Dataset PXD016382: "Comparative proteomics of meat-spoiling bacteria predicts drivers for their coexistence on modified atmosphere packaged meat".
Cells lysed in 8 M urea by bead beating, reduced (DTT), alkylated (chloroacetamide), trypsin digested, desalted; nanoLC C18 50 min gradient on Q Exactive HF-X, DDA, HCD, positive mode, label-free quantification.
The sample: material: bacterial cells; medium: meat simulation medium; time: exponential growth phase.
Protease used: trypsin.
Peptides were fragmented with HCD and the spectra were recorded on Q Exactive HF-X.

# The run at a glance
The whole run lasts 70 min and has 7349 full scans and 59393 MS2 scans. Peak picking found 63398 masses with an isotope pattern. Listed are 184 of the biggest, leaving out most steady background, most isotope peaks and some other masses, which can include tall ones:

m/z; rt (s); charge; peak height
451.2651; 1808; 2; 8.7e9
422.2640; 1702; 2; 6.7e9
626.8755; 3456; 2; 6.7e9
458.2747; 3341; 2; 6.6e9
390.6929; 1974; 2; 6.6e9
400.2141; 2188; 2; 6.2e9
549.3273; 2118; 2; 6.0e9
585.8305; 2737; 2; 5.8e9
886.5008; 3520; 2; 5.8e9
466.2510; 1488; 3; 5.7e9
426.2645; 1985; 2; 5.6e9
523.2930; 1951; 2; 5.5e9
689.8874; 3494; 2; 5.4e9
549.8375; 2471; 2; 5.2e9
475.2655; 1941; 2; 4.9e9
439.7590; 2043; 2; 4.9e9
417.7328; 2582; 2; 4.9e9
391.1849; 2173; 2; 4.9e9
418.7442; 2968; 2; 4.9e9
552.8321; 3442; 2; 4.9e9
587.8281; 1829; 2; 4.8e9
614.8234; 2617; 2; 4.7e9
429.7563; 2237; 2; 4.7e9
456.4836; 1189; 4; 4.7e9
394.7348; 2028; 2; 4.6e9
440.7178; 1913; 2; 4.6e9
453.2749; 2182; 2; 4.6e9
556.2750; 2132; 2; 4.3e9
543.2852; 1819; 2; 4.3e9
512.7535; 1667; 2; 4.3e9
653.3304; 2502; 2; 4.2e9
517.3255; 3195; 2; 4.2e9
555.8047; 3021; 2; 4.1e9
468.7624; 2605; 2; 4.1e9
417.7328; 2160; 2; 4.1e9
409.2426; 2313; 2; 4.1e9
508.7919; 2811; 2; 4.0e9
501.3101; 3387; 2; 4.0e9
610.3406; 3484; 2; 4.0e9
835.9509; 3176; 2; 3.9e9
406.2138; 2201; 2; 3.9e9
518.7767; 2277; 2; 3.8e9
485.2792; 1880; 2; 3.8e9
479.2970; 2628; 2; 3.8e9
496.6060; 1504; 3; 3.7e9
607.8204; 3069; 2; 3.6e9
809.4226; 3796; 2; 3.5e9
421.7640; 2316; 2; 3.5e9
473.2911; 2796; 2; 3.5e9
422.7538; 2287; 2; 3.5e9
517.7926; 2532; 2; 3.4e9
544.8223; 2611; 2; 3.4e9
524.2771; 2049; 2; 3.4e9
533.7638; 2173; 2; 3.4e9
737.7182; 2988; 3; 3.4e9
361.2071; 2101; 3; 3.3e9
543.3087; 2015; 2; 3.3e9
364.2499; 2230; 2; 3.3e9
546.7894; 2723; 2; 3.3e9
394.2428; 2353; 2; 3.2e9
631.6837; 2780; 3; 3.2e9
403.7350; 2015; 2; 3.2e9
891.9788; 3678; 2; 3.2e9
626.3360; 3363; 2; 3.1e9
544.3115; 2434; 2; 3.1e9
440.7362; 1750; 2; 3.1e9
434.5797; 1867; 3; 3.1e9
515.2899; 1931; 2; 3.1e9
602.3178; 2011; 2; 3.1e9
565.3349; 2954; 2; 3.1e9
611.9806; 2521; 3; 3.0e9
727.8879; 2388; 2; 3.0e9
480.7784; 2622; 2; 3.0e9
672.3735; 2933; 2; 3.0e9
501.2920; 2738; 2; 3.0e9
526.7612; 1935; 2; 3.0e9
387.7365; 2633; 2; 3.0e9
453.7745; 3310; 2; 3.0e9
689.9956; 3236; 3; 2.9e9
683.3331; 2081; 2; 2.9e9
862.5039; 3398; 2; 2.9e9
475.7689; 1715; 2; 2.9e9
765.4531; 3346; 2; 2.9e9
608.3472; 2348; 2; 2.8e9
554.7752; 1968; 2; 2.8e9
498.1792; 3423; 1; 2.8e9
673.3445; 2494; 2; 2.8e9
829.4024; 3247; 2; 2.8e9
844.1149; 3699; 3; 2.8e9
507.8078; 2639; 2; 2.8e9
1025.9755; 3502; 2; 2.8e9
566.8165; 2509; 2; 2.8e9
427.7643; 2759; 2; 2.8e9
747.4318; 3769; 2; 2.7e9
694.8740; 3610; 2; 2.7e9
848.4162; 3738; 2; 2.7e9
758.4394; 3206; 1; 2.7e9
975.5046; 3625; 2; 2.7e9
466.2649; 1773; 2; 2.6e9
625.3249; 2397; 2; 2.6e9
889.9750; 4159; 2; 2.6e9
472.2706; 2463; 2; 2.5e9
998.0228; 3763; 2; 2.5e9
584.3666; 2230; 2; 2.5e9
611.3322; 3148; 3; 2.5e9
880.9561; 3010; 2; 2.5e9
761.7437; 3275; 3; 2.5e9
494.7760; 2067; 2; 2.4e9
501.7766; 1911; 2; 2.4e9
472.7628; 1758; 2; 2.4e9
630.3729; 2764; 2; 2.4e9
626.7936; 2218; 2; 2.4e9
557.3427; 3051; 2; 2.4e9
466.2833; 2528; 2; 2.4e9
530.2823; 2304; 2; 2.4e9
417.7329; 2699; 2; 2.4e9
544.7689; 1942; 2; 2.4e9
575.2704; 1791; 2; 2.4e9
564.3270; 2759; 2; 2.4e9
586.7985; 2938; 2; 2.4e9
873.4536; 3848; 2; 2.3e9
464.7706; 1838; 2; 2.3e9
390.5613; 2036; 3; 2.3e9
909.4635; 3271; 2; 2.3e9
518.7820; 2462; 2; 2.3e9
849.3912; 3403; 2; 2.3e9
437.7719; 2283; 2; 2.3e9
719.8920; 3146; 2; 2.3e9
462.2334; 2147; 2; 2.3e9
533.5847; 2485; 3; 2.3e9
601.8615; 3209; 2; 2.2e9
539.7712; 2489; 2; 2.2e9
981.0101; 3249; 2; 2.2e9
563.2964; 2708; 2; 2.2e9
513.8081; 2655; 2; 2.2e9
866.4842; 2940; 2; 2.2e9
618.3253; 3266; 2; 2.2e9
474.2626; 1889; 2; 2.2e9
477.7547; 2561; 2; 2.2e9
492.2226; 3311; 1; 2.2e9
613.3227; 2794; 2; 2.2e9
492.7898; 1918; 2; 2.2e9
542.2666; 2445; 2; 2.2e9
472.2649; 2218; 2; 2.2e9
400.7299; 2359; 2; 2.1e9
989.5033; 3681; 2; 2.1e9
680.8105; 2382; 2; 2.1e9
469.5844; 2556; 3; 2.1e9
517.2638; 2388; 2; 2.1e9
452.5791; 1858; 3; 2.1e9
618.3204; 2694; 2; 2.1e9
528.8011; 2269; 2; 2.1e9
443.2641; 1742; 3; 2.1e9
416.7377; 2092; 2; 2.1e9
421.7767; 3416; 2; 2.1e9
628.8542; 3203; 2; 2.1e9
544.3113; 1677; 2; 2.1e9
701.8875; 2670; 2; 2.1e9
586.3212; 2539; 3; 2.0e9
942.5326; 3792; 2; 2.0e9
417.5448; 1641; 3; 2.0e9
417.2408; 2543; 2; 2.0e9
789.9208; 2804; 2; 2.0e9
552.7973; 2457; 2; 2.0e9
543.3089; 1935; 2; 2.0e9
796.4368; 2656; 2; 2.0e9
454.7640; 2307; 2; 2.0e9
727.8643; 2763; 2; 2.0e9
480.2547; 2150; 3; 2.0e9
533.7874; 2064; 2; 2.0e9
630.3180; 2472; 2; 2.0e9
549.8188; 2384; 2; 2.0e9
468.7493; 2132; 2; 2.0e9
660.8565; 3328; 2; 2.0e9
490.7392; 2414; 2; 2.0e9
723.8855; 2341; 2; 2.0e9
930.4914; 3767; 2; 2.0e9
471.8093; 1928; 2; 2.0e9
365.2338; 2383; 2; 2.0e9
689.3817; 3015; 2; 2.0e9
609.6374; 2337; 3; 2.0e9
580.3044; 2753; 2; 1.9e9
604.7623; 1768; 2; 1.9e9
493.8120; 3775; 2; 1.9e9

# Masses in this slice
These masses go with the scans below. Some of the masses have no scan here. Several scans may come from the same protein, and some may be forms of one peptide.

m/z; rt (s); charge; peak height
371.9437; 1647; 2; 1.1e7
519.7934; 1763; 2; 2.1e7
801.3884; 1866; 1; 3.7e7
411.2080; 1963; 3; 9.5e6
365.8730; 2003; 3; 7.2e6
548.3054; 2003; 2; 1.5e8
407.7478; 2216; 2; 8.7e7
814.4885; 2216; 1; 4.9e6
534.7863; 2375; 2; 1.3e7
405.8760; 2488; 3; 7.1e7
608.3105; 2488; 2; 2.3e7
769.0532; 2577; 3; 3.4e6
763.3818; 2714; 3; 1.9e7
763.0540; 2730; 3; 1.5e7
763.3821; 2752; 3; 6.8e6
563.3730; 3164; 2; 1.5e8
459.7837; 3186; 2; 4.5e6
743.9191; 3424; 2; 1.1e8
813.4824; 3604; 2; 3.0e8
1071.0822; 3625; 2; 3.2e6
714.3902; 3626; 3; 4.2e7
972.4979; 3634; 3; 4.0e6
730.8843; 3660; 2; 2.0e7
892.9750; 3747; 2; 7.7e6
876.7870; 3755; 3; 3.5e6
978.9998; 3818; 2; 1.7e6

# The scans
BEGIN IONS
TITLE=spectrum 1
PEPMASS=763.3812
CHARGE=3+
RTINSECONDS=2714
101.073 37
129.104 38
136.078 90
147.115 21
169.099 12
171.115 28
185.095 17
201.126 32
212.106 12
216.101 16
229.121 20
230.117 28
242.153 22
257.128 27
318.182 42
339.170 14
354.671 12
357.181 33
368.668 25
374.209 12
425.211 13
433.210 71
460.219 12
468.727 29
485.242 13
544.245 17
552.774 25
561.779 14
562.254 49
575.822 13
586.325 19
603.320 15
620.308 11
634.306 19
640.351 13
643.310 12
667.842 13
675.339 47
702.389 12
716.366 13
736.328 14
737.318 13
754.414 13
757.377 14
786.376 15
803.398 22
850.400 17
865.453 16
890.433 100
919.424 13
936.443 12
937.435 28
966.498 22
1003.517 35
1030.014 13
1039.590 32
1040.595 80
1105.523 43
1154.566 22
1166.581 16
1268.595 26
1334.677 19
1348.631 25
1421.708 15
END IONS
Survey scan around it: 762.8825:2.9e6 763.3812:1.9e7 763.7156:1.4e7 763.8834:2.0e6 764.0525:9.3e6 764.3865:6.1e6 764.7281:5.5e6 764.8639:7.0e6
Best match: QTAMQGHISPAYLSQIEN[Deamidated]GNK, 98%
From: Helix-turn-helix transcriptional regulator (C122C_1467, A0A9Q3SU29)
Fragment ions:
m/z 890.433: y8
m/z 136.078: imm Y
m/z 433.210: y4
m/z 562.254: y5
m/z 675.339: y6
m/z 1105.523: b11-NH3
m/z 318.182: y3
m/z 129.104: y1-H2O
m/z 101.073: a1
m/z 1003.517: y9
m/z 201.126: IS internal
m/z 468.727: b9-H2O++
m/z 937.435: b9-NH3
m/z 230.117: b2
m/z 1268.595: b12-NH3
m/z 368.668: b7-H2O++
m/z 552.774: b11-H2O++
m/z 242.153: QI internal
m/z 803.398: y7
m/z 147.115: y1
m/z 1334.677: y12
m/z 634.306: b12-H2O++
m/z 544.245: y5-H2O
m/z 850.400: b8-NH3
m/z 185.095: SP internal
m/z 216.101: SQ internal
m/z 1166.581: y10
m/z 786.376: y7-NH3
m/z 1421.708: y13
m/z 757.377: prec-H2O+++
m/z 736.328: b7-H2O
m/z 561.779: b11++
m/z 667.842: y12++
m/z 425.211: b8-H2O++
m/z 1030.014: y19++
m/z 737.318: b7-NH3
m/z 212.106: b2-H2O
m/z 643.310: b12++
m/z 169.099: PA internal
m/z 936.443: b9-H2O

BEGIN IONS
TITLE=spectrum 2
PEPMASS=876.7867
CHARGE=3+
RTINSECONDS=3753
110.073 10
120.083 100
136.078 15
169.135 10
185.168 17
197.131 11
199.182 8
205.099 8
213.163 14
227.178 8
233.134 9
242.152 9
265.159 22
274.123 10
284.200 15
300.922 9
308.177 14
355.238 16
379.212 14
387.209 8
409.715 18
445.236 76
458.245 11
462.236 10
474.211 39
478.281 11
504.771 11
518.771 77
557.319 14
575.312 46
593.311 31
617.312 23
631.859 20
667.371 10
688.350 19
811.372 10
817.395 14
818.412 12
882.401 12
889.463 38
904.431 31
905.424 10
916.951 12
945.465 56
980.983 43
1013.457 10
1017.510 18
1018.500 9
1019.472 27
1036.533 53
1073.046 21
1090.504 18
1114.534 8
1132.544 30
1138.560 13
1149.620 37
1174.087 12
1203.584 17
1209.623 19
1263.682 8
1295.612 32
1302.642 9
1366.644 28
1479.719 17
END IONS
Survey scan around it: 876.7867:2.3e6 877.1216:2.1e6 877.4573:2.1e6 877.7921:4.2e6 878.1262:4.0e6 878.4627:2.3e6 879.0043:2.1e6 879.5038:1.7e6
Best match: GLHAVDPQAFIIAYDISEAHGGTFV, 99%
From: YitT family protein (C122C_1459, A0A9Q3SVR9)
Fragment ions:
m/z 120.083: imm F
m/z 518.771: b10++
m/z 445.236: b9++
m/z 1036.533: b10
m/z 575.312: b11++
m/z 889.463: b9
m/z 1149.620: b11
m/z 1295.612: y12
m/z 904.431: y9
m/z 593.311: b6
m/z 1132.544: y11
m/z 1366.644: y13
m/z 617.312: y6
m/z 265.159: y2
m/z 631.859: b12++
m/z 688.350: y7
m/z 1017.510: y10
m/z 409.715: b8++
m/z 1479.719: y14
m/z 136.078: imm Y
m/z 379.212: b4
m/z 308.177: b3
m/z 817.395: y8
m/z 818.412: b8
m/z 1174.087: b23-NH3++
m/z 478.281: b5
m/z 462.236: y5-H2O
m/z 667.371: b13++
m/z 110.073: imm H
m/z 199.182: II-CO internal
m/z 1114.534: y11-H2O
m/z 227.178: II internal
Likely interfering peptide: IVAAMALAGSENSLVLAHAAYDETGR, charge 3, m/z 877.46; its peaks: b2 213.163, b3 284.200, b4 355.238, b6 557.319, y7 811.372, y8 882.401, y9 1019.472, y10 1090.504, y11 1203.584

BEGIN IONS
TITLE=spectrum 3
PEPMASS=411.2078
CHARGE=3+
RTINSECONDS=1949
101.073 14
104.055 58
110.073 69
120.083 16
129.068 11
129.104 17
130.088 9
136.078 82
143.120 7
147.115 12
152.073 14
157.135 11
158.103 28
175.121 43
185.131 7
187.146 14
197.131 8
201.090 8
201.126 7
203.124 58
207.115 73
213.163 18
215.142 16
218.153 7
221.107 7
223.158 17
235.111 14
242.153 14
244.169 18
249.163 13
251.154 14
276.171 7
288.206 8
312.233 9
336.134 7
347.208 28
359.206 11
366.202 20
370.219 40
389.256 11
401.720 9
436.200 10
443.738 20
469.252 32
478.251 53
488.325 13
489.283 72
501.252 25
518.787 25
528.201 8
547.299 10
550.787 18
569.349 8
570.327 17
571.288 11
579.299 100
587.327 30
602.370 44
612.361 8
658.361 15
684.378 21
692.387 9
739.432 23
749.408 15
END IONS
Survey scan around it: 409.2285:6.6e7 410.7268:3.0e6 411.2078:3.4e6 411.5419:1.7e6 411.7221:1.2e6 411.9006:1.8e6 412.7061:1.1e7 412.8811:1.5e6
Best match: MVDM[Oxidation]HISNLR, 99%
From: Response regulator transcription factor (KIJ12_09030, A0A9Q3SZN0)
Fragment ions:
m/z 489.283: y4
m/z 110.073: imm H
m/z 104.055: imm M
m/z 203.124: a2
m/z 602.370: y5
m/z 175.121: y1
m/z 370.219: y6++
m/z 469.252: y8-CH4SO++
m/z 501.252: y8++
m/z 518.787: y9-CH4SO++
m/z 739.432: y6
m/z 443.738: y7++
m/z 550.787: y9++
m/z 288.206: y2

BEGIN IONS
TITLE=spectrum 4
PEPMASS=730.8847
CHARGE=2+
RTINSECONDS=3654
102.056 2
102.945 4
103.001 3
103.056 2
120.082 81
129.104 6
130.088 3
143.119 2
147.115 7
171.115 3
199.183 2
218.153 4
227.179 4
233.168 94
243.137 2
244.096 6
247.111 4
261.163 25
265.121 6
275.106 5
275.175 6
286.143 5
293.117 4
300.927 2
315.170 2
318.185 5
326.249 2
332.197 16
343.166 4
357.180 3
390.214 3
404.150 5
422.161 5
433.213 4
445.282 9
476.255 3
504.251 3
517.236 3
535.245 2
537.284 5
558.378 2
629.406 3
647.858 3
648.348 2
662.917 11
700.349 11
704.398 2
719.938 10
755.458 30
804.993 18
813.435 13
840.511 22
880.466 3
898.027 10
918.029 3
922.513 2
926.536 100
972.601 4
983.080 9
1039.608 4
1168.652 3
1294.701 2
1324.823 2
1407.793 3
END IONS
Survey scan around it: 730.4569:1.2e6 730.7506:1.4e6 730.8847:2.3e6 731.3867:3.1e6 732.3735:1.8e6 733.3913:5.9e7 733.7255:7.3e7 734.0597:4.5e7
Best match: EYELLLYFSQR, 99%
From: Response regulator transcription factor (KIJ12_09030, A0A9Q3SZN0)
Fragment ions:
m/z 120.082: imm F
m/z 813.435: y6
m/z 700.349: y5
m/z 265.121: a2
m/z 537.284: y4
m/z 404.150: b3-H2O
m/z 275.106: b2-H2O
m/z 422.161: b3
m/z 293.117: b2
m/z 1039.608: y8
m/z 1168.652: y9
m/z 517.236: b4-H2O
m/z 390.214: y3
m/z 102.056: a1
m/z 535.245: b4

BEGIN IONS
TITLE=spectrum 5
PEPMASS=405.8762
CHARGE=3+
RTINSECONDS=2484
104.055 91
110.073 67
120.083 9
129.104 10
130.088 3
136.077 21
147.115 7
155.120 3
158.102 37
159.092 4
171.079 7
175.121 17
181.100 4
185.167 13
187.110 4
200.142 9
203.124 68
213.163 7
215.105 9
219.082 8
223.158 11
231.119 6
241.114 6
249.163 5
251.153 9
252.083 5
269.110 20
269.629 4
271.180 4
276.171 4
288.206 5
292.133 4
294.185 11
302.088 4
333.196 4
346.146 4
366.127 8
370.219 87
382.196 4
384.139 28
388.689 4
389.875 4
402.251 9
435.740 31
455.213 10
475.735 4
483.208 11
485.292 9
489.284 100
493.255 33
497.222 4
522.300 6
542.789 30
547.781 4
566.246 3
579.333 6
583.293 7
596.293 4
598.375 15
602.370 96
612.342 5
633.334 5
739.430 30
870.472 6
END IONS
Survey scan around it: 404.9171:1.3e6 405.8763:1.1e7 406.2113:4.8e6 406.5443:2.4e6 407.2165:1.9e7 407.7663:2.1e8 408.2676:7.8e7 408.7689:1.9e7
Compared with scan 3, this peptide measures about 15.99 Da lighter. Shared peaks include that scan's y1, y2, y4, y5, y6 and y6++. Shifted by that mass, divided by the ion's charge: that scan's y7++ to 435.740, y8++ to 493.255, y9++ to 542.789.
Best match: MVDMHISNLR, 99%
From: Response regulator transcription factor (KIJ12_09030, A0A9Q3SZN0)
Fragment ions:
m/z 489.284: y4
m/z 602.370: y5
m/z 104.055: imm M
m/z 370.219: y6++
m/z 203.124: a2
m/z 110.073: imm H
m/z 493.255: y8++
m/z 435.740: y7++
m/z 739.430: y6
m/z 542.789: y9++
m/z 384.139: DMH internal
m/z 269.110: MH internal
m/z 175.121: y1
m/z 223.158: HI-CO internal
m/z 483.208: VDMH internal
m/z 402.251: y3
m/z 215.105: VD internal
m/z 251.153: HI internal
m/z 231.119: b2
m/z 870.472: y7
m/z 241.114: MH-CO internal
m/z 288.206: y2
m/z 497.222: DMHI internal
m/z 346.146: b3
m/z 382.196: MHI internal
m/z 271.180: y2-NH3
m/z 187.110: VD-CO internal

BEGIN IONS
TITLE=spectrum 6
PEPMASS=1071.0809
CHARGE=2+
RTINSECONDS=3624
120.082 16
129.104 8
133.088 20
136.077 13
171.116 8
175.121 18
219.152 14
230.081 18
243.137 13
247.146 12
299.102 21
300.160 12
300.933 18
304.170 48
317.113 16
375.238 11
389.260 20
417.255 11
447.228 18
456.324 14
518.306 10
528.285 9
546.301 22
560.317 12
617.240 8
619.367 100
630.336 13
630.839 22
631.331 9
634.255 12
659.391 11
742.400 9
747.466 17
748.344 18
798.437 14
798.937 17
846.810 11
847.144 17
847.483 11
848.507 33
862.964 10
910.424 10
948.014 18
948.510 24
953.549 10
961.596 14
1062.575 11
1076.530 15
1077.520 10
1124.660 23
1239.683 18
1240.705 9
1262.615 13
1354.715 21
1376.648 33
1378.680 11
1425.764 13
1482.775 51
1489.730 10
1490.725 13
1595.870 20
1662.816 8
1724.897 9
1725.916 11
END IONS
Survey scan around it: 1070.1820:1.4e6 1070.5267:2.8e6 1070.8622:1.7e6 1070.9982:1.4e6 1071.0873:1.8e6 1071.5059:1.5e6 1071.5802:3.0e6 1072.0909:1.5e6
Best match: VFGLELGADDYITKPFSLR, 99%
From: Response regulator transcription factor (KIJ12_09030, A0A9Q3SZN0)
Fragment ions:
m/z 619.367: y5
m/z 1482.775: y13
m/z 304.170: b3
m/z 848.507: y7
m/z 948.510: y17++ isotope
m/z 1124.660: y9
m/z 546.301: b5
m/z 1354.715: y11
m/z 389.260: a4
m/z 1595.870: y14
m/z 1239.683: y10
m/z 447.228: FGLE internal
m/z 948.014: y17++
m/z 175.121: y1
m/z 747.466: y6
m/z 798.937: y14++ isotope
m/z 120.082: imm F
m/z 219.152: a2
m/z 961.596: y8
m/z 798.437: y14++
m/z 136.077: imm Y
m/z 243.137: LE internal
m/z 1425.764: y12
m/z 247.146: b2
m/z 300.160: GLE internal
m/z 417.255: b4
m/z 659.391: b6
m/z 1062.575: prec-NH3++
m/z 375.238: y3
m/z 518.306: a5
m/z 862.964: y15++
m/z 1724.897: y15
m/z 528.285: b5-H2O
m/z 171.116: GL internal

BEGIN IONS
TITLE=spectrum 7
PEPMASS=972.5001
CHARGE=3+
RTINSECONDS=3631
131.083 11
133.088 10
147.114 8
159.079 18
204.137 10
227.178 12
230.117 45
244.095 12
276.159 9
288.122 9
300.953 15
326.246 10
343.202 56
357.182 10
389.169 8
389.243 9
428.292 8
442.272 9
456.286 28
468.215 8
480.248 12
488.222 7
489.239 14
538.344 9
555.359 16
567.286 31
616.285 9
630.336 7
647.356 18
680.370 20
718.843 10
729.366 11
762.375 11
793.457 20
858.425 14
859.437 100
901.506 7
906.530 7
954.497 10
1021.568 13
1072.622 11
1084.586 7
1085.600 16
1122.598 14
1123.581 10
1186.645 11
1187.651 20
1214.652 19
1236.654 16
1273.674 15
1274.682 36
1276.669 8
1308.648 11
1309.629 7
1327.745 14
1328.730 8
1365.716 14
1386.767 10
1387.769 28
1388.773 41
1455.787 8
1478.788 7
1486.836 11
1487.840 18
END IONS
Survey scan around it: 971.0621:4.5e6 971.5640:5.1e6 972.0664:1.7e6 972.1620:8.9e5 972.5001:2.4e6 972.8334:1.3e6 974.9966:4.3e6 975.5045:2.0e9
Best match: SAETPSAHIDLGEQLENTDILLSFEGK as its M+1 isotope, 99%
From: Helix-turn-helix transcriptional regulator (C122C_1467, A0A9Q3SU29)
Fragment ions:
m/z 859.437: y15-H2O++
m/z 567.286: y5
m/z 793.457: y7
m/z 680.370: y6
m/z 159.079: b2
m/z 1236.654: y11
m/z 1365.716: y12
m/z 1122.598: y10
m/z 1021.568: y9
m/z 480.248: y4
m/z 131.083: a2
m/z 357.182: LEN internal
m/z 718.843: b14++
m/z 204.137: y2
m/z 288.122: b3
m/z 468.215: b5-H2O
m/z 389.169: b4
m/z 147.114: y1
m/z 906.530: y8
m/z 1478.788: y13

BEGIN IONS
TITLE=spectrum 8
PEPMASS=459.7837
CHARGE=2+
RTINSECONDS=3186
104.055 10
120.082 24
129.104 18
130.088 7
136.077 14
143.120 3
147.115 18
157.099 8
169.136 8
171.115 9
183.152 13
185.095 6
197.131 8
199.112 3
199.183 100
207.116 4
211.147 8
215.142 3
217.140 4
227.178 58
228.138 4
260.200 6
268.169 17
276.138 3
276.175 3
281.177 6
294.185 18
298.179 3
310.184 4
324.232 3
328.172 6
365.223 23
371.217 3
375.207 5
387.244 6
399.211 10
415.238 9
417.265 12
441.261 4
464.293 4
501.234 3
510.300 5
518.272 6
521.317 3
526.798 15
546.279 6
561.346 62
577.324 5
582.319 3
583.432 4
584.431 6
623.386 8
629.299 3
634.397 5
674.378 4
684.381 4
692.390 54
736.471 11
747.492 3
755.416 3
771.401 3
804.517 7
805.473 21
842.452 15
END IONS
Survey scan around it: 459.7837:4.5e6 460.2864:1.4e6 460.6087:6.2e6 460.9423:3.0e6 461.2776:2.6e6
Best match: ILMPVAFK, 99%
From: Amino acid biosynthesis protein (C122C_0604, A0A9Q3SYS2)
Fragment ions:
m/z 199.183: a2
m/z 561.346: y5
m/z 227.178: b2
m/z 692.390: y6
m/z 120.082: imm F
m/z 365.223: y3
m/z 805.473: y7
m/z 129.104: y1-H2O
m/z 294.185: y2
m/z 147.115: y1
m/z 268.169: PVA internal
m/z 104.055: imm M
m/z 399.211: MPVA internal
m/z 415.238: PVAF internal
m/z 171.115: VA internal
m/z 169.136: PV-CO internal
m/z 197.131: PV internal
m/z 130.088: y1-NH3
m/z 328.172: MPV internal
m/z 281.177: y5++
m/z 464.293: y4
m/z 441.261: LMPV internal
m/z 143.120: VA-CO internal
m/z 276.175: y2-H2O

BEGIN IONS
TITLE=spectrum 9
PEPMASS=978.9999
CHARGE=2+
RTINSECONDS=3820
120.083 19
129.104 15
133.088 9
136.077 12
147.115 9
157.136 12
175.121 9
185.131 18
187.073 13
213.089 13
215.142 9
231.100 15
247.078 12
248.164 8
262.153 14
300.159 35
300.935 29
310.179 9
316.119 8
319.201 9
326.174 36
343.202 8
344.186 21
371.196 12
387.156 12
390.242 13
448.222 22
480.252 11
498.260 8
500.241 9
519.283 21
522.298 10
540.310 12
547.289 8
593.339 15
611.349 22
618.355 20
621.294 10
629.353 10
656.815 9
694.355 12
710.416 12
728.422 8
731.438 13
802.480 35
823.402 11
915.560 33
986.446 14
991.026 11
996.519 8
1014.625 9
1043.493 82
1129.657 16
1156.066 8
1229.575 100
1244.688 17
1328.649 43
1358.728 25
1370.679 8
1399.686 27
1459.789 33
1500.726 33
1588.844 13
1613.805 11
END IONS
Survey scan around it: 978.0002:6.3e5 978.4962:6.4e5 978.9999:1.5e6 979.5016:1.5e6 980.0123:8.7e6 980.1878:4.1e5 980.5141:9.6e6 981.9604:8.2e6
Best match: ETILTAVWGYEFVGESR, 99%
From: Response regulator transcription factor (KIJ12_09030, A0A9Q3SZN0)
Fragment ions:
m/z 1229.575: y10
m/z 1043.493: y9
m/z 1328.649: y11
m/z 326.174: b3-H2O
m/z 1500.726: y13
m/z 1399.686: y12
m/z 611.349: b6-H2O
m/z 448.222: y4
m/z 344.186: b3
m/z 120.083: imm F
m/z 231.100: b2
m/z 986.446: y8
m/z 262.153: y2
m/z 213.089: b2-H2O
m/z 187.073: GE internal
m/z 540.310: b5-H2O
m/z 694.355: y6
m/z 136.077: imm Y
m/z 710.416: b7-H2O
m/z 823.402: y7
m/z 1613.805: y14
m/z 629.353: b6
m/z 215.142: TI internal
m/z 175.121: y1
m/z 547.289: y5
m/z 728.422: b7

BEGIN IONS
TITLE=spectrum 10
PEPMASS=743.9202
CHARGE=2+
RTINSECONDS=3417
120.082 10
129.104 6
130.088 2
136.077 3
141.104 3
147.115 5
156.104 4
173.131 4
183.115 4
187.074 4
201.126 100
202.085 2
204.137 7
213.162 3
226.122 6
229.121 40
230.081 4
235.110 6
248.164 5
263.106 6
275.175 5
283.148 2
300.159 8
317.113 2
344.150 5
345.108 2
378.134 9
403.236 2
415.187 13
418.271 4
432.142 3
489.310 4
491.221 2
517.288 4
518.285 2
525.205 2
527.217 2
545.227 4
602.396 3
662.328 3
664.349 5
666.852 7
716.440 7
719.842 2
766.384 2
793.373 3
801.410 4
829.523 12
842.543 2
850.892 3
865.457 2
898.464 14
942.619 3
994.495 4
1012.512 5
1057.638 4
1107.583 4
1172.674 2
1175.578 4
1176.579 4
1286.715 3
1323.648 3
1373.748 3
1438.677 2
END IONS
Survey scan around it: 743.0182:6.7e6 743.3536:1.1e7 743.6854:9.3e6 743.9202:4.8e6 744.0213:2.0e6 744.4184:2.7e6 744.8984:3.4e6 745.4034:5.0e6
Best match: ISNDDILNLAGITK, 99%
From: Helix-turn-helix transcriptional regulator (C122C_1467, A0A9Q3SU29)
Fragment ions:
m/z 201.126: b2
m/z 829.523: y8
m/z 716.440: y7
m/z 129.104: y1-H2O
m/z 344.150: DDI internal
m/z 147.115: y1
m/z 248.164: y2
m/z 418.271: y4
m/z 173.131: a2
m/z 489.310: y5
m/z 183.115: b2-H2O
m/z 545.227: b5
m/z 230.081: ND internal
m/z 1057.638: y10
m/z 942.619: y9
m/z 432.142: SNDD internal
m/z 1373.748: y13
m/z 602.396: y6
m/z 1286.715: y12
m/z 1172.674: y11
m/z 202.085: SN internal
m/z 130.088: y1-NH3
m/z 345.108: NDD internal
m/z 527.217: b5-H2O
m/z 317.113: SND internal
Likely interfering peptide: DIADIDFDFYNPHFNQAGK, charge 3, m/z 743.02; its peaks: y2 204.137, b2 229.121, y3 275.175, b3 300.159, y4 403.236, b4 415.187, y6 664.349, y7 801.410, y8 898.464, y9 1012.512, y10 1175.578

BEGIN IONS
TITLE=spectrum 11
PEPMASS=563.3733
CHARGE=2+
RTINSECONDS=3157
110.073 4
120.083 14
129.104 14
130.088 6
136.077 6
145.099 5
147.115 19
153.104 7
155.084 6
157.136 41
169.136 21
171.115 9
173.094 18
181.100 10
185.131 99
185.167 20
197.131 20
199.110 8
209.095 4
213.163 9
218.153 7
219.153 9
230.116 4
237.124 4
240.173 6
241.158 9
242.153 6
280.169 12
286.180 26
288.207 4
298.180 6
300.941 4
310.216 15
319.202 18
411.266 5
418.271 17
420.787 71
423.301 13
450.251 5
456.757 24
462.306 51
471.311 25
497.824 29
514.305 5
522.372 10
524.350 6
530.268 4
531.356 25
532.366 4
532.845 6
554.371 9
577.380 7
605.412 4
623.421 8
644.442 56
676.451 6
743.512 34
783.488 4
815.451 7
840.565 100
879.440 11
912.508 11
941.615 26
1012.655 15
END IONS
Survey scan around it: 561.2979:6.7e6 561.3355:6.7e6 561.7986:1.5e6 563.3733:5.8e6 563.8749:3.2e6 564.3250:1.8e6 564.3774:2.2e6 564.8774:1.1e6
Best match: IATPVLLVTAK, 99%
From: Response regulator transcription factor (KIJ12_09030, A0A9Q3SZN0)
Fragment ions:
m/z 840.565: y8
m/z 185.131: b2
m/z 420.787: y8++
m/z 644.442: y6
m/z 462.306: y9-H2O++
m/z 157.136: a2
m/z 743.512: y7
m/z 497.824: y10-H2O++
m/z 286.180: b3
m/z 941.615: y9
m/z 531.356: y5
m/z 471.311: y9++
m/z 169.136: PV-CO internal
m/z 197.131: PV internal
m/z 185.167: VL-CO internal
m/z 147.115: y1
m/z 173.094: AT internal
m/z 319.202: y3
m/z 418.271: y4
m/z 310.216: PVL internal
m/z 1012.655: y10
m/z 129.104: y1-H2O
m/z 423.301: PVLL internal
m/z 280.169: TPV-H2O internal
m/z 181.100: TP-H2O internal
m/z 522.372: PVLLV internal
m/z 171.115: TP-CO internal
m/z 213.163: VL internal
m/z 554.371: prec-H2O++
m/z 623.421: PVLLVT internal
m/z 199.110: TP internal
m/z 218.153: y2
m/z 577.380: b6-H2O
m/z 130.088: y1-NH3
m/z 155.084: AT-H2O internal
m/z 298.180: TPV internal
m/z 145.099: AT-CO internal
m/z 411.266: TPVL internal

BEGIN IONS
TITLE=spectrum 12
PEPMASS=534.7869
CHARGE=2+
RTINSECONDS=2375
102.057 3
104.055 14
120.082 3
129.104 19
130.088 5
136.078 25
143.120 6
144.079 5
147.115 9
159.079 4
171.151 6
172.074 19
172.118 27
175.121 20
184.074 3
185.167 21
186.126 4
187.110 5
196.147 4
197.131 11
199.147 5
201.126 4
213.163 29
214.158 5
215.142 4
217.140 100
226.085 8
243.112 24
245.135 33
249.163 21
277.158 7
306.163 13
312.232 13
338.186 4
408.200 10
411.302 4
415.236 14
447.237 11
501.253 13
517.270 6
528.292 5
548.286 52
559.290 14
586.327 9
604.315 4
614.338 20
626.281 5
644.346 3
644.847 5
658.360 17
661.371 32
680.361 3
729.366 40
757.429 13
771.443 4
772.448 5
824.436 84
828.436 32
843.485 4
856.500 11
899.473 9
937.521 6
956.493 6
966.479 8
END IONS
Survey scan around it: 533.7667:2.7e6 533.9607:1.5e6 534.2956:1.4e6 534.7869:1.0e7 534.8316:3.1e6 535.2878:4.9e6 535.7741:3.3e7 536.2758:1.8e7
Best match: MIYITSNAR, 99%
From: YitT family protein (C122C_1459, A0A9Q3SVR9)
Fragment ions:
m/z 217.140: a2
m/z 824.436: y7
m/z 548.286: y5
m/z 245.135: b2
m/z 661.371: y6
m/z 136.078: imm Y
m/z 249.163: IY-CO internal
m/z 175.121: y1
m/z 104.055: imm M
m/z 197.131: IT-H2O internal
m/z 447.237: y4
m/z 408.200: b3
m/z 277.158: IY internal
m/z 937.521: y8
m/z 215.142: IT internal
m/z 644.346: y6-NH3
Likely interfering peptide: VLVVVGSPGNK, charge 2, m/z 534.83; its peaks: y1 147.115, b2 213.163, b3 312.232, b4 411.302, y4 415.236, y6 559.290, y7 658.360, y8 757.429, y9 856.500

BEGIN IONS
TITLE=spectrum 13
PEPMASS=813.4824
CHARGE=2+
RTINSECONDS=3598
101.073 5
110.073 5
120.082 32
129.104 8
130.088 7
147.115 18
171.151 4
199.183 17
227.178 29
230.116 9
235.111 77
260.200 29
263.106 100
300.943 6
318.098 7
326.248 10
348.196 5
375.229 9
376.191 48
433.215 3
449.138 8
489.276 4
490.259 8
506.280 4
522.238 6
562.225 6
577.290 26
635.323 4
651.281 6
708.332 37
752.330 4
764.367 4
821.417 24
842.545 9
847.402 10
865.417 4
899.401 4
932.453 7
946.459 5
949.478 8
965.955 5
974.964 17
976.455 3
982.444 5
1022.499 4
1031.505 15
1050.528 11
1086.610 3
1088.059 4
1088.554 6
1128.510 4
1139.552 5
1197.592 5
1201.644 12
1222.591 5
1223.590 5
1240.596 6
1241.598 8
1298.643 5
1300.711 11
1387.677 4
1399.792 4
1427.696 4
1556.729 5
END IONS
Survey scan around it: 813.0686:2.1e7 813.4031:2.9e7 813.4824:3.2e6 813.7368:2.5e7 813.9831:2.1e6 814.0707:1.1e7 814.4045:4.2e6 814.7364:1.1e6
Best match: ILVVDDEPAISTLLK, 99%
From: Response regulator transcription factor (KIJ12_09030, A0A9Q3SZN0)
Fragment ions:
m/z 260.200: y2
m/z 227.178: b2
m/z 147.115: y1
m/z 199.183: a2
m/z 1201.644: y11
m/z 1300.711: y12
m/z 326.248: b3
m/z 842.545: y8
m/z 129.104: y1-H2O
m/z 130.088: y1-NH3
m/z 1399.792: y13
m/z 1086.610: y10
Likely interfering peptide: DFILGPTHEETFTQLMSDDIK, charge 3, m/z 813.07; its peaks: b2 263.106, y3 375.229, b3 376.191, b4 489.276, y4 490.259, y5 577.290, y6 708.332, y7 821.417, y8 949.478, y9 1050.528, b10 1139.552, y10 1197.592, b11 1240.596, y11 1298.643, b12 1387.677, y12 1427.696, y13 1556.729

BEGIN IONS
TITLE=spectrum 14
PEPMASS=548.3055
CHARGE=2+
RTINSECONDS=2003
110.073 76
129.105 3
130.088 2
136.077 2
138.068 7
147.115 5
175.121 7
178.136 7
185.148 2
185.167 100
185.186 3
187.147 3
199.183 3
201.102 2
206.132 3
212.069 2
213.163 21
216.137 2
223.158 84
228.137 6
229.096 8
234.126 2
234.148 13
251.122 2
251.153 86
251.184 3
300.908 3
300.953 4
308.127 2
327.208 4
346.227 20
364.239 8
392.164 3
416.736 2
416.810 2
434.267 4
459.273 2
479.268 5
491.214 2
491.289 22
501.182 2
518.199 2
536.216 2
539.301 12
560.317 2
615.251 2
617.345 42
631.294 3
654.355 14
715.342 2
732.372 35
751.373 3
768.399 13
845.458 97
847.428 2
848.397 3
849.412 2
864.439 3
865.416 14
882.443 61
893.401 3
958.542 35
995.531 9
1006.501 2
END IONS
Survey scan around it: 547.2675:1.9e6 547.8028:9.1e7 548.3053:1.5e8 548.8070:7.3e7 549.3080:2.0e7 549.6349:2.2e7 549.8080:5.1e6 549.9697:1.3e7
Best match: HLIDGTGNLR, 99%
From: DUF2185 domain-containing protein (C122C_0938, A0A9Q3SZ72)
Fragment ions:
m/z 845.458: y8
m/z 251.153: b2
m/z 223.158: a2
m/z 110.073: imm H
m/z 617.345: y6
m/z 958.542: y9
m/z 732.372: y7
m/z 346.227: b3-H2O
m/z 539.301: prec-H2O++
m/z 364.239: b3
m/z 175.121: y1
m/z 228.137: NL internal
m/z 479.268: b4
m/z 459.273: y4
m/z 560.317: y5
m/z 715.342: y7-NH3
Likely interfering peptide: VINNYGSLSK, charge 2, m/z 547.80; its peaks: y1 147.115, b2 213.163, y2 234.148, b3 327.208, y4 434.267, y5 491.289, y6 654.355, y7 768.399, y8 882.443, y9 995.531

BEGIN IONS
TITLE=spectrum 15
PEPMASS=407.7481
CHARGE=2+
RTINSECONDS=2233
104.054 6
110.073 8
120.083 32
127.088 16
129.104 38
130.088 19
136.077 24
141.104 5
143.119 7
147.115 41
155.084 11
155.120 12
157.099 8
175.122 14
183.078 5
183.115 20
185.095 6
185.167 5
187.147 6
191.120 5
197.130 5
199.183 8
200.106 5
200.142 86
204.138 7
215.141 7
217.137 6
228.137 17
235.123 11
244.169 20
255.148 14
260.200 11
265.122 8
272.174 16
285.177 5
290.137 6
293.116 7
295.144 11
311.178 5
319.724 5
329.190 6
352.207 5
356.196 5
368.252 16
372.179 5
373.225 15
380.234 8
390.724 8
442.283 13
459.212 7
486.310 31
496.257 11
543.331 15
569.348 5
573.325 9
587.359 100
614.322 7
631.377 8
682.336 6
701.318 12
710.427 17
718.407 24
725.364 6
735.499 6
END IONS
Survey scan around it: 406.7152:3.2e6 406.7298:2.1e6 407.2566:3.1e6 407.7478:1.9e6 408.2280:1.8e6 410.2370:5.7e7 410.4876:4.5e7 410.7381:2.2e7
Best match: NLTLTPR, 99%
From: Response regulator transcription factor (KIJ12_09030, A0A9Q3SZN0)
Fragment ions:
m/z 587.359: y5
m/z 200.142: a2
m/z 486.310: y4
m/z 228.137: b2
m/z 272.174: y2
m/z 373.225: y3
m/z 175.122: y1
m/z 255.148: y2-NH3
m/z 329.190: b3
m/z 311.178: b3-H2O
m/z 569.348: y5-H2O
m/z 285.177: y5-H2O++
m/z 356.196: y3-NH3

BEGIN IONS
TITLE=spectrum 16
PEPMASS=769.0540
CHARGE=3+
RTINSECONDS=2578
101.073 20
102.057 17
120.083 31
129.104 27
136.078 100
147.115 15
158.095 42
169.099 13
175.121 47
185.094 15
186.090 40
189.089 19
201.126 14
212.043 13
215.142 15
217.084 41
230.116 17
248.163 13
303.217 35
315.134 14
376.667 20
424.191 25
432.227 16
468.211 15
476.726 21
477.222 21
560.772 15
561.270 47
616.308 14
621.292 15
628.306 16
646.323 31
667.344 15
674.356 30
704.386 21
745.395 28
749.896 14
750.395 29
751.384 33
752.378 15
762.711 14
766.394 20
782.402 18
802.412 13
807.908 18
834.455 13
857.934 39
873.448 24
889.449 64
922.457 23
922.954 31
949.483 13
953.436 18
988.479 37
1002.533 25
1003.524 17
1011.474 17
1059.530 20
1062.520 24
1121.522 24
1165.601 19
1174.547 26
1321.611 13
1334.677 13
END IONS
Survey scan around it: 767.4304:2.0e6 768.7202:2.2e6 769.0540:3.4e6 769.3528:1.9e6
Best match: QTAM[Oxidation]QGHISPAYLSQIENGNK as its M+2 isotope, 95%
From: Helix-turn-helix transcriptional regulator (C122C_1467, A0A9Q3SU29)
Fragment ions:
m/z 136.078: imm Y
m/z 889.449: y8
m/z 561.270: y5
m/z 674.356: y6
m/z 129.104: y1-H2O
m/z 1002.533: y9
m/z 1121.522: b11-NH3
m/z 477.222: b9-NH3++
m/z 476.726: b9-H2O++
m/z 101.073: a1
m/z 376.667: b7-H2O++
m/z 1165.601: y10
m/z 953.436: b9-NH3
m/z 102.057: imm E
m/z 230.116: b2
m/z 432.227: y4
m/z 147.115: y1
m/z 560.772: b11-H2O++
m/z 667.344: y12++
m/z 762.711: prec-NH3+++
m/z 802.412: y7

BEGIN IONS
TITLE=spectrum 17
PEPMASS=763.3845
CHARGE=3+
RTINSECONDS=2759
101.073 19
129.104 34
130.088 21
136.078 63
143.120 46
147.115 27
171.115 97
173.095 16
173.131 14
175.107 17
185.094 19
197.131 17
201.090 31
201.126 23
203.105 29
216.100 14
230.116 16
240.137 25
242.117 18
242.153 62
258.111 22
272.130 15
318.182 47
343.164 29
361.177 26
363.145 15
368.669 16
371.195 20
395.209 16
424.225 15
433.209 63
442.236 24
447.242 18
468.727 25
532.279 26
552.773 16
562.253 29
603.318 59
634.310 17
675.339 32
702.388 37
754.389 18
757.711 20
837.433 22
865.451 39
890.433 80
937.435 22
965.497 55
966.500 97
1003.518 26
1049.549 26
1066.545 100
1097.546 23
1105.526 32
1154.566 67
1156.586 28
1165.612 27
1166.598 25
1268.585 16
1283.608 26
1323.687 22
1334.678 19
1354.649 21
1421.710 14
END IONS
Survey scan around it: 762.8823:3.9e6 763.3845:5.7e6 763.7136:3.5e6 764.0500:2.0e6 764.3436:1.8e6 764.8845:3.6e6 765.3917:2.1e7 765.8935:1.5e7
Same precursor as scan 1. The peaks in common include that scan's y3, y4, y5, y6, y8, y9, y12 and y13.
Best match: QTAMQGHISPAYLSQIEN[Deamidated]GNK, 98%
From: Helix-turn-helix transcriptional regulator (C122C_1467, A0A9Q3SU29)
Fragment ions:
m/z 890.433: y8
m/z 136.078: imm Y
m/z 433.209: y4
m/z 318.182: y3
m/z 129.104: y1-H2O
m/z 1105.526: b11-NH3
m/z 675.339: y6
m/z 562.253: y5
m/z 147.115: y1
m/z 1003.518: y9
m/z 468.727: b9-H2O++
m/z 937.435: b9-NH3
m/z 130.088: y1-NH3
m/z 757.711: prec-NH3+++
m/z 371.195: QIE internal
m/z 1334.678: y12
m/z 101.073: a1
m/z 634.310: b12-H2O++
m/z 1268.585: b12-NH3
m/z 395.209: GHIS internal
m/z 552.773: b11-H2O++
m/z 230.116: b2
m/z 368.669: b7-H2O++
m/z 1421.710: y13

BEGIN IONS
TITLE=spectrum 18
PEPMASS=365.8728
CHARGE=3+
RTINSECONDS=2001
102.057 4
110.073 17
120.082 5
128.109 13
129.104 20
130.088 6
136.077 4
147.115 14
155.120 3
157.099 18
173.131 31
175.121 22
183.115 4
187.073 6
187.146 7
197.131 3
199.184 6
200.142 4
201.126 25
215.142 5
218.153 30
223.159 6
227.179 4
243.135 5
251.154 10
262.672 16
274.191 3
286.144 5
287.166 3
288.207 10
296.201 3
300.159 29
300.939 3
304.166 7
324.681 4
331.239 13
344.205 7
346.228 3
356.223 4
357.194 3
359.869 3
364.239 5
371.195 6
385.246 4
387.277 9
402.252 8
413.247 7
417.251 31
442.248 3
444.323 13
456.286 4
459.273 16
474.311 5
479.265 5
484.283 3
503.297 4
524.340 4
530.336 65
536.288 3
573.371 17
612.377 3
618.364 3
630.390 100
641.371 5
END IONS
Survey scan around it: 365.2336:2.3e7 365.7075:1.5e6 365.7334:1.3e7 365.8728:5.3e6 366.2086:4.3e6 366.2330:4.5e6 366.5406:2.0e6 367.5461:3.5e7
Same neutral mass as scan 14, at another charge and at about the same time. Shared peaks include scan 14's b2, b3, b4, y1 and y4.
Best match: HLIDGTGNLR, 99%
From: DUF2185 domain-containing protein (C122C_0938, A0A9Q3SZ72)
Fragment ions:
m/z 175.121: y1
m/z 110.073: imm H
m/z 459.273: y4
m/z 251.154: b2
m/z 288.207: y2
m/z 402.252: y3
m/z 223.159: a2
m/z 479.265: b4
m/z 364.239: b3
m/z 346.228: b3-H2O
m/z 359.869: prec-H2O+++
m/z 536.288: b5
m/z 442.248: y4-NH3

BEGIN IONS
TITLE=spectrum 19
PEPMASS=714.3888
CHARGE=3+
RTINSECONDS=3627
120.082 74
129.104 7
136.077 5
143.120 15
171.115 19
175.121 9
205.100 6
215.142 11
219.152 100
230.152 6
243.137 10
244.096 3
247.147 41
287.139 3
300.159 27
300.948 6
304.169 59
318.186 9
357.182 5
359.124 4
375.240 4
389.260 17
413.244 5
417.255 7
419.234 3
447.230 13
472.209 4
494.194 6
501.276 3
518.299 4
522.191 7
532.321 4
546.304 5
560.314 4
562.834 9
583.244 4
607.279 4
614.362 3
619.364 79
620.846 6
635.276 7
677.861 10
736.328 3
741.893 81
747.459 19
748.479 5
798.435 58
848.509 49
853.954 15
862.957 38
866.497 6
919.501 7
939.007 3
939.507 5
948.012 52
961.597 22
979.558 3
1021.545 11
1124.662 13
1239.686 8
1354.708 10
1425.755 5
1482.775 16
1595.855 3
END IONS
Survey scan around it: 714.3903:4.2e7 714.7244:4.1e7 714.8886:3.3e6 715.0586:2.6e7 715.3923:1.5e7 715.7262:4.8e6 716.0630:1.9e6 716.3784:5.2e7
Same neutral mass as scan 6, in a different charge state and at about the same time. The peaks in common include that scan's y10, y11, y12, y13, y14, y14++, y15++ and y17++.
Best match: VFGLELGADDYITKPFSLR, 99%
From: Response regulator transcription factor (KIJ12_09030, A0A9Q3SZN0)
Fragment ions:
m/z 219.152: a2
m/z 741.893: y13++
m/z 619.364: y5
m/z 120.082: imm F
m/z 304.169: b3
m/z 798.435: y14++
m/z 948.012: y17++
m/z 848.509: y7
m/z 247.147: b2
m/z 862.957: y15++
m/z 300.159: GLE internal
m/z 961.597: y8
m/z 747.459: y6
m/z 171.115: GL internal
m/z 389.260: a4
m/z 1482.775: y13
m/z 143.120: GL-CO internal
m/z 853.954: y15-H2O++
m/z 447.230: FGLE internal
m/z 1124.662: y9
m/z 215.142: IT internal
m/z 1021.545: y18++
m/z 243.137: LE internal
m/z 677.861: y11++
m/z 1354.708: y11
m/z 562.834: y9++
m/z 175.121: y1
m/z 318.186: FGL internal
m/z 1239.686: y10
m/z 919.501: y16++
m/z 417.255: b4
m/z 205.100: FG internal
m/z 230.152: TK internal
m/z 413.244: GLEL internal
m/z 357.182: LGAD internal
m/z 1425.755: y12
m/z 546.304: b5
m/z 939.507: y17-H2O++ isotope
m/z 136.077: imm Y
m/z 359.124: GADD internal
m/z 375.240: y3
m/z 939.007: y17-H2O++
m/z 244.096: GAD internal
m/z 1595.855: y14

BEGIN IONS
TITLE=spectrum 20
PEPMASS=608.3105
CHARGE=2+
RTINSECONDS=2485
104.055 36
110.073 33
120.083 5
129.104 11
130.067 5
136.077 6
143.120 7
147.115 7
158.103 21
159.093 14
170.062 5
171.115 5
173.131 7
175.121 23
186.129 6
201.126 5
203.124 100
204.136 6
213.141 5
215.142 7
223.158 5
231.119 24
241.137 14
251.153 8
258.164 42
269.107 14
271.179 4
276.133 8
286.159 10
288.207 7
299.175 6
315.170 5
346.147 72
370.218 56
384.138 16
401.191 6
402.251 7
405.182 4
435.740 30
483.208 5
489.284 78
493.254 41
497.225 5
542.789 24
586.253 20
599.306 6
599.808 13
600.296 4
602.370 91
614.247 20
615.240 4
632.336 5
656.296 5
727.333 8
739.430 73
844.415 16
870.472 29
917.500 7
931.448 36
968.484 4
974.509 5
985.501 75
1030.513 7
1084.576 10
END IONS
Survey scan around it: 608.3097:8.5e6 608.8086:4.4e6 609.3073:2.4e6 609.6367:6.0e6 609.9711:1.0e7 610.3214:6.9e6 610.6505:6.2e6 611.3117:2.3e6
The same neutral mass as scan 5, in a different charge state and at about the same time. Shared peaks include scan 5's y4, y5, y6, y6++, y7, y7++, y8++ and y9++.
Best match: MVDMHISNLR, 99%
From: Response regulator transcription factor (KIJ12_09030, A0A9Q3SZN0)
Fragment ions:
m/z 203.124: a2
m/z 602.370: y5
m/z 489.284: y4
m/z 985.501: y8
m/z 739.430: y6
m/z 346.147: b3
m/z 370.218: y6++
m/z 493.254: y8++
m/z 104.055: imm M
m/z 110.073: imm H
m/z 435.740: y7++
m/z 870.472: y7
m/z 542.789: y9++
m/z 231.119: b2
m/z 175.121: y1
m/z 614.247: b5
m/z 586.253: a5
m/z 384.138: DMH internal
m/z 1084.576: y9
m/z 727.333: b6
m/z 251.153: HI internal
m/z 402.251: y3
m/z 173.131: IS-CO internal
m/z 288.207: y2
m/z 599.306: prec-H2O++
m/z 315.170: ISN internal
m/z 223.158: HI-CO internal
m/z 483.208: VDMH internal
m/z 201.126: IS internal
m/z 497.225: DMHI internal
m/z 271.179: y2-NH3
Likely interfering peptide: WVSPDQLDEK, charge 2, m/z 608.81; its peaks: y1 147.115, b2 286.159, y5 632.336, y7 844.415, y8 931.448, y9 1030.513

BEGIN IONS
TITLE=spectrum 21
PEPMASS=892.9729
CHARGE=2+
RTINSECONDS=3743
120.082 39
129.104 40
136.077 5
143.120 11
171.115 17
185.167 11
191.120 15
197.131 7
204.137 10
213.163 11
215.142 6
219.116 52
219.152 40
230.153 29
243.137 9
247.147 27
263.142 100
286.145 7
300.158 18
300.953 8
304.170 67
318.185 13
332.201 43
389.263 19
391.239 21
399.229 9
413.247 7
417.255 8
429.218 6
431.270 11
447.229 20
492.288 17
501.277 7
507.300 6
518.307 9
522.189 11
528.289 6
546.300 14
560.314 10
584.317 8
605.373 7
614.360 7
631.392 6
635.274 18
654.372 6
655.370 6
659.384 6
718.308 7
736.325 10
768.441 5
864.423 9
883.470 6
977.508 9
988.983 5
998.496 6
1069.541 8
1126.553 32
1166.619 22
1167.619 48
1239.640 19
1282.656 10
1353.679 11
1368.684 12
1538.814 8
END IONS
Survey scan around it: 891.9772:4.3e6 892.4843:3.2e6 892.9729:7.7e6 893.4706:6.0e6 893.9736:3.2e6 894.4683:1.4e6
Relative to scan 19, this peptide measures about 356.21 Da lighter. Shared peaks include scan 19's b2, b3, b4 and b5. Moved by the same mass: scan 19's y6 to 391.239 (y3 here), y7 to 492.288 (y4 here), y8 to 605.373 (y5 here), y9 to 768.441 (y6 here), y10 to 883.470 (y7 here).
Best match: VFGLELGADDYITKPF, 99%
From: Response regulator transcription factor (KIJ12_09030, A0A9Q3SZN0)
Fragment ions:
m/z 263.142: y2
m/z 304.170: b3
m/z 219.152: a2
m/z 120.082: imm F
m/z 1126.553: y10
m/z 230.153: TK internal
m/z 247.147: b2
m/z 391.239: y3
m/z 447.229: FGLE internal
m/z 1239.640: y11
m/z 389.263: a4
m/z 300.158: GLE internal
m/z 492.288: y4
m/z 171.115: GL internal
m/z 546.300: b5
m/z 318.185: FGL internal
m/z 1368.684: y12
m/z 143.120: GL-CO internal
m/z 518.307: a5
m/z 243.137: LE internal
m/z 1069.541: y9
m/z 417.255: b4
m/z 197.131: IT-H2O internal
m/z 605.373: y5
m/z 413.247: GLEL internal
m/z 631.392: a6
m/z 998.496: y8
m/z 659.384: b6
m/z 883.470: y7
m/z 528.289: b5-H2O
m/z 215.142: IT internal
m/z 768.441: y6
m/z 136.077: imm Y

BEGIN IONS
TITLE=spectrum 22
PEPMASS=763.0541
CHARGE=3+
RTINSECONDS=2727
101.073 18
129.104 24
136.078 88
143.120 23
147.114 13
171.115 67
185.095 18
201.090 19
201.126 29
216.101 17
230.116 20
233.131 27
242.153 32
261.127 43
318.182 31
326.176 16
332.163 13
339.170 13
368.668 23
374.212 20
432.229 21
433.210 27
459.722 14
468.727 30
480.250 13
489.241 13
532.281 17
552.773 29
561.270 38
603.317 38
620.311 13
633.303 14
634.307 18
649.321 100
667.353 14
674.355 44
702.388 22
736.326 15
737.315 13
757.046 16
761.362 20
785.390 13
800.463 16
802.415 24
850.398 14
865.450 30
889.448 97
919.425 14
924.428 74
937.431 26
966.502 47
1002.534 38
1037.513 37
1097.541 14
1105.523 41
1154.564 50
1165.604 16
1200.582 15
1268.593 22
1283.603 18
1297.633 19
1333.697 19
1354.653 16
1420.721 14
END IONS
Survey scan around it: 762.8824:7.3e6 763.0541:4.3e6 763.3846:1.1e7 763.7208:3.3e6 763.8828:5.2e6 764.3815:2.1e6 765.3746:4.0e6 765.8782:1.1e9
Compared with scan 1, the neutral mass is about 0.98 Da lighter. The peaks in common include scan 1's b2, y1 and y3. Shifted by that mass: scan 1's y4 to 432.229, y5 to 561.270, y6 to 674.355, y7 to 802.415, y8 to 889.448.
Best match: QTAMQGHISPAYLSQIENGNK, 99%
From: Helix-turn-helix transcriptional regulator (C122C_1467, A0A9Q3SU29)
Fragment ions:
m/z 889.448: y8
m/z 136.078: imm Y
m/z 674.355: y6
m/z 1105.523: b11-NH3
m/z 561.270: y5
m/z 1002.534: y9
m/z 318.182: y3
m/z 468.727: b9-H2O++
m/z 552.773: b11-H2O++
m/z 201.126: IS internal
m/z 937.431: b9-NH3
m/z 802.415: y7
m/z 129.104: y1-H2O
m/z 368.668: b7-H2O++
m/z 1268.593: b12-NH3
m/z 432.229: y4
m/z 230.116: b2
m/z 1333.697: y12
m/z 634.307: b12-H2O++
m/z 185.095: SP internal
m/z 101.073: a1
m/z 216.101: SQ internal
m/z 757.046: prec-H2O+++
m/z 1165.604: y10
m/z 736.326: b7-H2O
m/z 1420.721: y13
m/z 850.398: b8-NH3
m/z 667.353: y12++
m/z 785.390: y7-NH3
m/z 332.163: PAY internal
m/z 737.315: b7-NH3
m/z 147.114: y1
Likely interfering peptide: VAAEGMTYVAVDGNK, charge 2, m/z 762.88; its peaks: b2 171.115, b3 242.153, y4 433.210, y5 532.281, y6 603.317, y7 702.388, y8 865.450, y9 966.502, y10 1097.541, y11 1154.564, y12 1283.603, y13 1354.653

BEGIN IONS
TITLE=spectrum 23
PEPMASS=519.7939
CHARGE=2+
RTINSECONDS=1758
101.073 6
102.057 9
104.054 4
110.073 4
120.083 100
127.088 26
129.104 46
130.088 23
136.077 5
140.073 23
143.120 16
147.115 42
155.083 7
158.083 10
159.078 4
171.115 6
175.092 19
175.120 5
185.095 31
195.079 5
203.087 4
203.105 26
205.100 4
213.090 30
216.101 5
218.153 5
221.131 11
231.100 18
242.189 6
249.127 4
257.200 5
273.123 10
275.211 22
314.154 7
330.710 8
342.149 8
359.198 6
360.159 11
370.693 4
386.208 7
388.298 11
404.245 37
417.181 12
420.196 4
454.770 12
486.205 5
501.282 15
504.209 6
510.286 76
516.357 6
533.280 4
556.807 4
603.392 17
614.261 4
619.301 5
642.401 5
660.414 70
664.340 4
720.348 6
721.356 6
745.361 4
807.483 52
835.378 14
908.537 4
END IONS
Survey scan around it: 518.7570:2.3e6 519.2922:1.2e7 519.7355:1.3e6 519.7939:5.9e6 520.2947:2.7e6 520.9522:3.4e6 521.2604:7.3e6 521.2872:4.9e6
Best match: ETFGSQLKK as its M+1 isotope, 99%
From: Helix-turn-helix transcriptional regulator (C122C_1467, A0A9Q3SU29)
Fragment ions:
m/z 120.083: imm F
m/z 510.286: prec-H2O++
m/z 660.414: y6
m/z 807.483: y7
m/z 129.104: y1-H2O
m/z 147.115: y1
m/z 404.245: y7++
m/z 213.090: b2-H2O
m/z 203.105: a2
m/z 130.088: y1-NH3
m/z 275.211: y2
m/z 231.100: b2
m/z 603.392: y5
m/z 417.181: b4-H2O
m/z 454.770: y8++
m/z 221.131: TF-CO internal
m/z 360.159: b3-H2O
m/z 388.298: y3
m/z 273.123: GSQ internal
m/z 102.057: a1
m/z 330.710: y6++
m/z 386.208: GSQL internal
m/z 242.189: LK internal
m/z 101.073: imm Q
m/z 516.357: y4
m/z 257.200: y2-H2O
m/z 642.401: y6-H2O
m/z 216.101: SQ internal
m/z 420.196: FGSQ internal
m/z 908.537: y8
m/z 745.361: b7-H2O
m/z 249.127: TF internal
m/z 205.100: FG internal

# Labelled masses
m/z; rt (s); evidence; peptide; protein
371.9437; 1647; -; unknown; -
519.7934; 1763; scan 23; ETFGSQLKK as its M+1 isotope; Helix-turn-helix transcriptional regulator (A0A9Q3SU29)
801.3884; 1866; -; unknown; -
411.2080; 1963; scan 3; MVDM[Oxidation]HISNLR; Response regulator transcription factor (A0A9Q3SZN0)
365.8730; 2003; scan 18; HLIDGTGNLR; DUF2185 domain-containing protein (A0A9Q3SZ72)
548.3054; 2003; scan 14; HLIDGTGNLR; DUF2185 domain-containing protein (A0A9Q3SZ72)
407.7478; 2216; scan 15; NLTLTPR; Response regulator transcription factor (A0A9Q3SZN0)
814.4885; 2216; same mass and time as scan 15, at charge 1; NLTLTPR; Response regulator transcription factor (A0A9Q3SZN0)
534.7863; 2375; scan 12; MIYITSNAR; YitT family protein (A0A9Q3SVR9)
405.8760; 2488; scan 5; MVDMHISNLR; Response regulator transcription factor (A0A9Q3SZN0)
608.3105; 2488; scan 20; MVDMHISNLR; Response regulator transcription factor (A0A9Q3SZN0)
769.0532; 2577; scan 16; QTAM[Oxidation]QGHISPAYLSQIENGNK as its M+2 isotope; Helix-turn-helix transcriptional regulator (A0A9Q3SU29)
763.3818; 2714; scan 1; QTAMQGHISPAYLSQIEN[Deamidated]GNK; Helix-turn-helix transcriptional regulator (A0A9Q3SU29)
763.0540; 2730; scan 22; QTAMQGHISPAYLSQIENGNK; Helix-turn-helix transcriptional regulator (A0A9Q3SU29)
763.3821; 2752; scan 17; QTAMQGHISPAYLSQIEN[Deamidated]GNK; Helix-turn-helix transcriptional regulator (A0A9Q3SU29)
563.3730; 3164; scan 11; IATPVLLVTAK; Response regulator transcription factor (A0A9Q3SZN0)
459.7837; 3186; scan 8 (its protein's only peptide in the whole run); ILMPVAFK; Amino acid biosynthesis protein (A0A9Q3SYS2) (rests on one peptide)
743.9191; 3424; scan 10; ISNDDILNLAGITK; Helix-turn-helix transcriptional regulator (A0A9Q3SU29)
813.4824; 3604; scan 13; ILVVDDEPAISTLLK; Response regulator transcription factor (A0A9Q3SZN0)
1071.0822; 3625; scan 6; VFGLELGADDYITKPFSLR; Response regulator transcription factor (A0A9Q3SZN0)
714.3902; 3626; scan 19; VFGLELGADDYITKPFSLR; Response regulator transcription factor (A0A9Q3SZN0)
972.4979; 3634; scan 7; SAETPSAHIDLGEQLENTDILLSFEGK as its M+1 isotope; Helix-turn-helix transcriptional regulator (A0A9Q3SU29)
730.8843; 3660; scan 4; EYELLLYFSQR; Response regulator transcription factor (A0A9Q3SZN0)
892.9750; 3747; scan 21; VFGLELGADDYITKPF; Response regulator transcription factor (A0A9Q3SZN0)
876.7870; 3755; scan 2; GLHAVDPQAFIIAYDISEAHGGTFV; YitT family protein (A0A9Q3SVR9)
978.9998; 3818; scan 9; ETILTAVWGYEFVGESR; Response regulator transcription factor (A0A9Q3SZN0)

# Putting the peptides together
- Scans 1, 7, 10, 16, 17, 22 and 23: 4 peptides of Helix-turn-helix transcriptional regulator (C122C_1467, A0A9Q3SU29). These scans cover residues 5-13, 24-44, 61-74 and 77-103 of its 126 residues.
- Scans 2 and 12: 2 peptides of YitT family protein (C122C_1459, A0A9Q3SVR9). These scans cover residues 198-206 and 253-277 of its 277 residues.
- Scans 3, 4, 5, 6, 9, 11, 13, 15, 19, 20 and 21: 8 peptides of Response regulator transcription factor (KIJ12_09030, A0A9Q3SZN0). These scans cover residues 5-19, 73-83, 90-108, 154-171 and 179-205 of its 230 residues.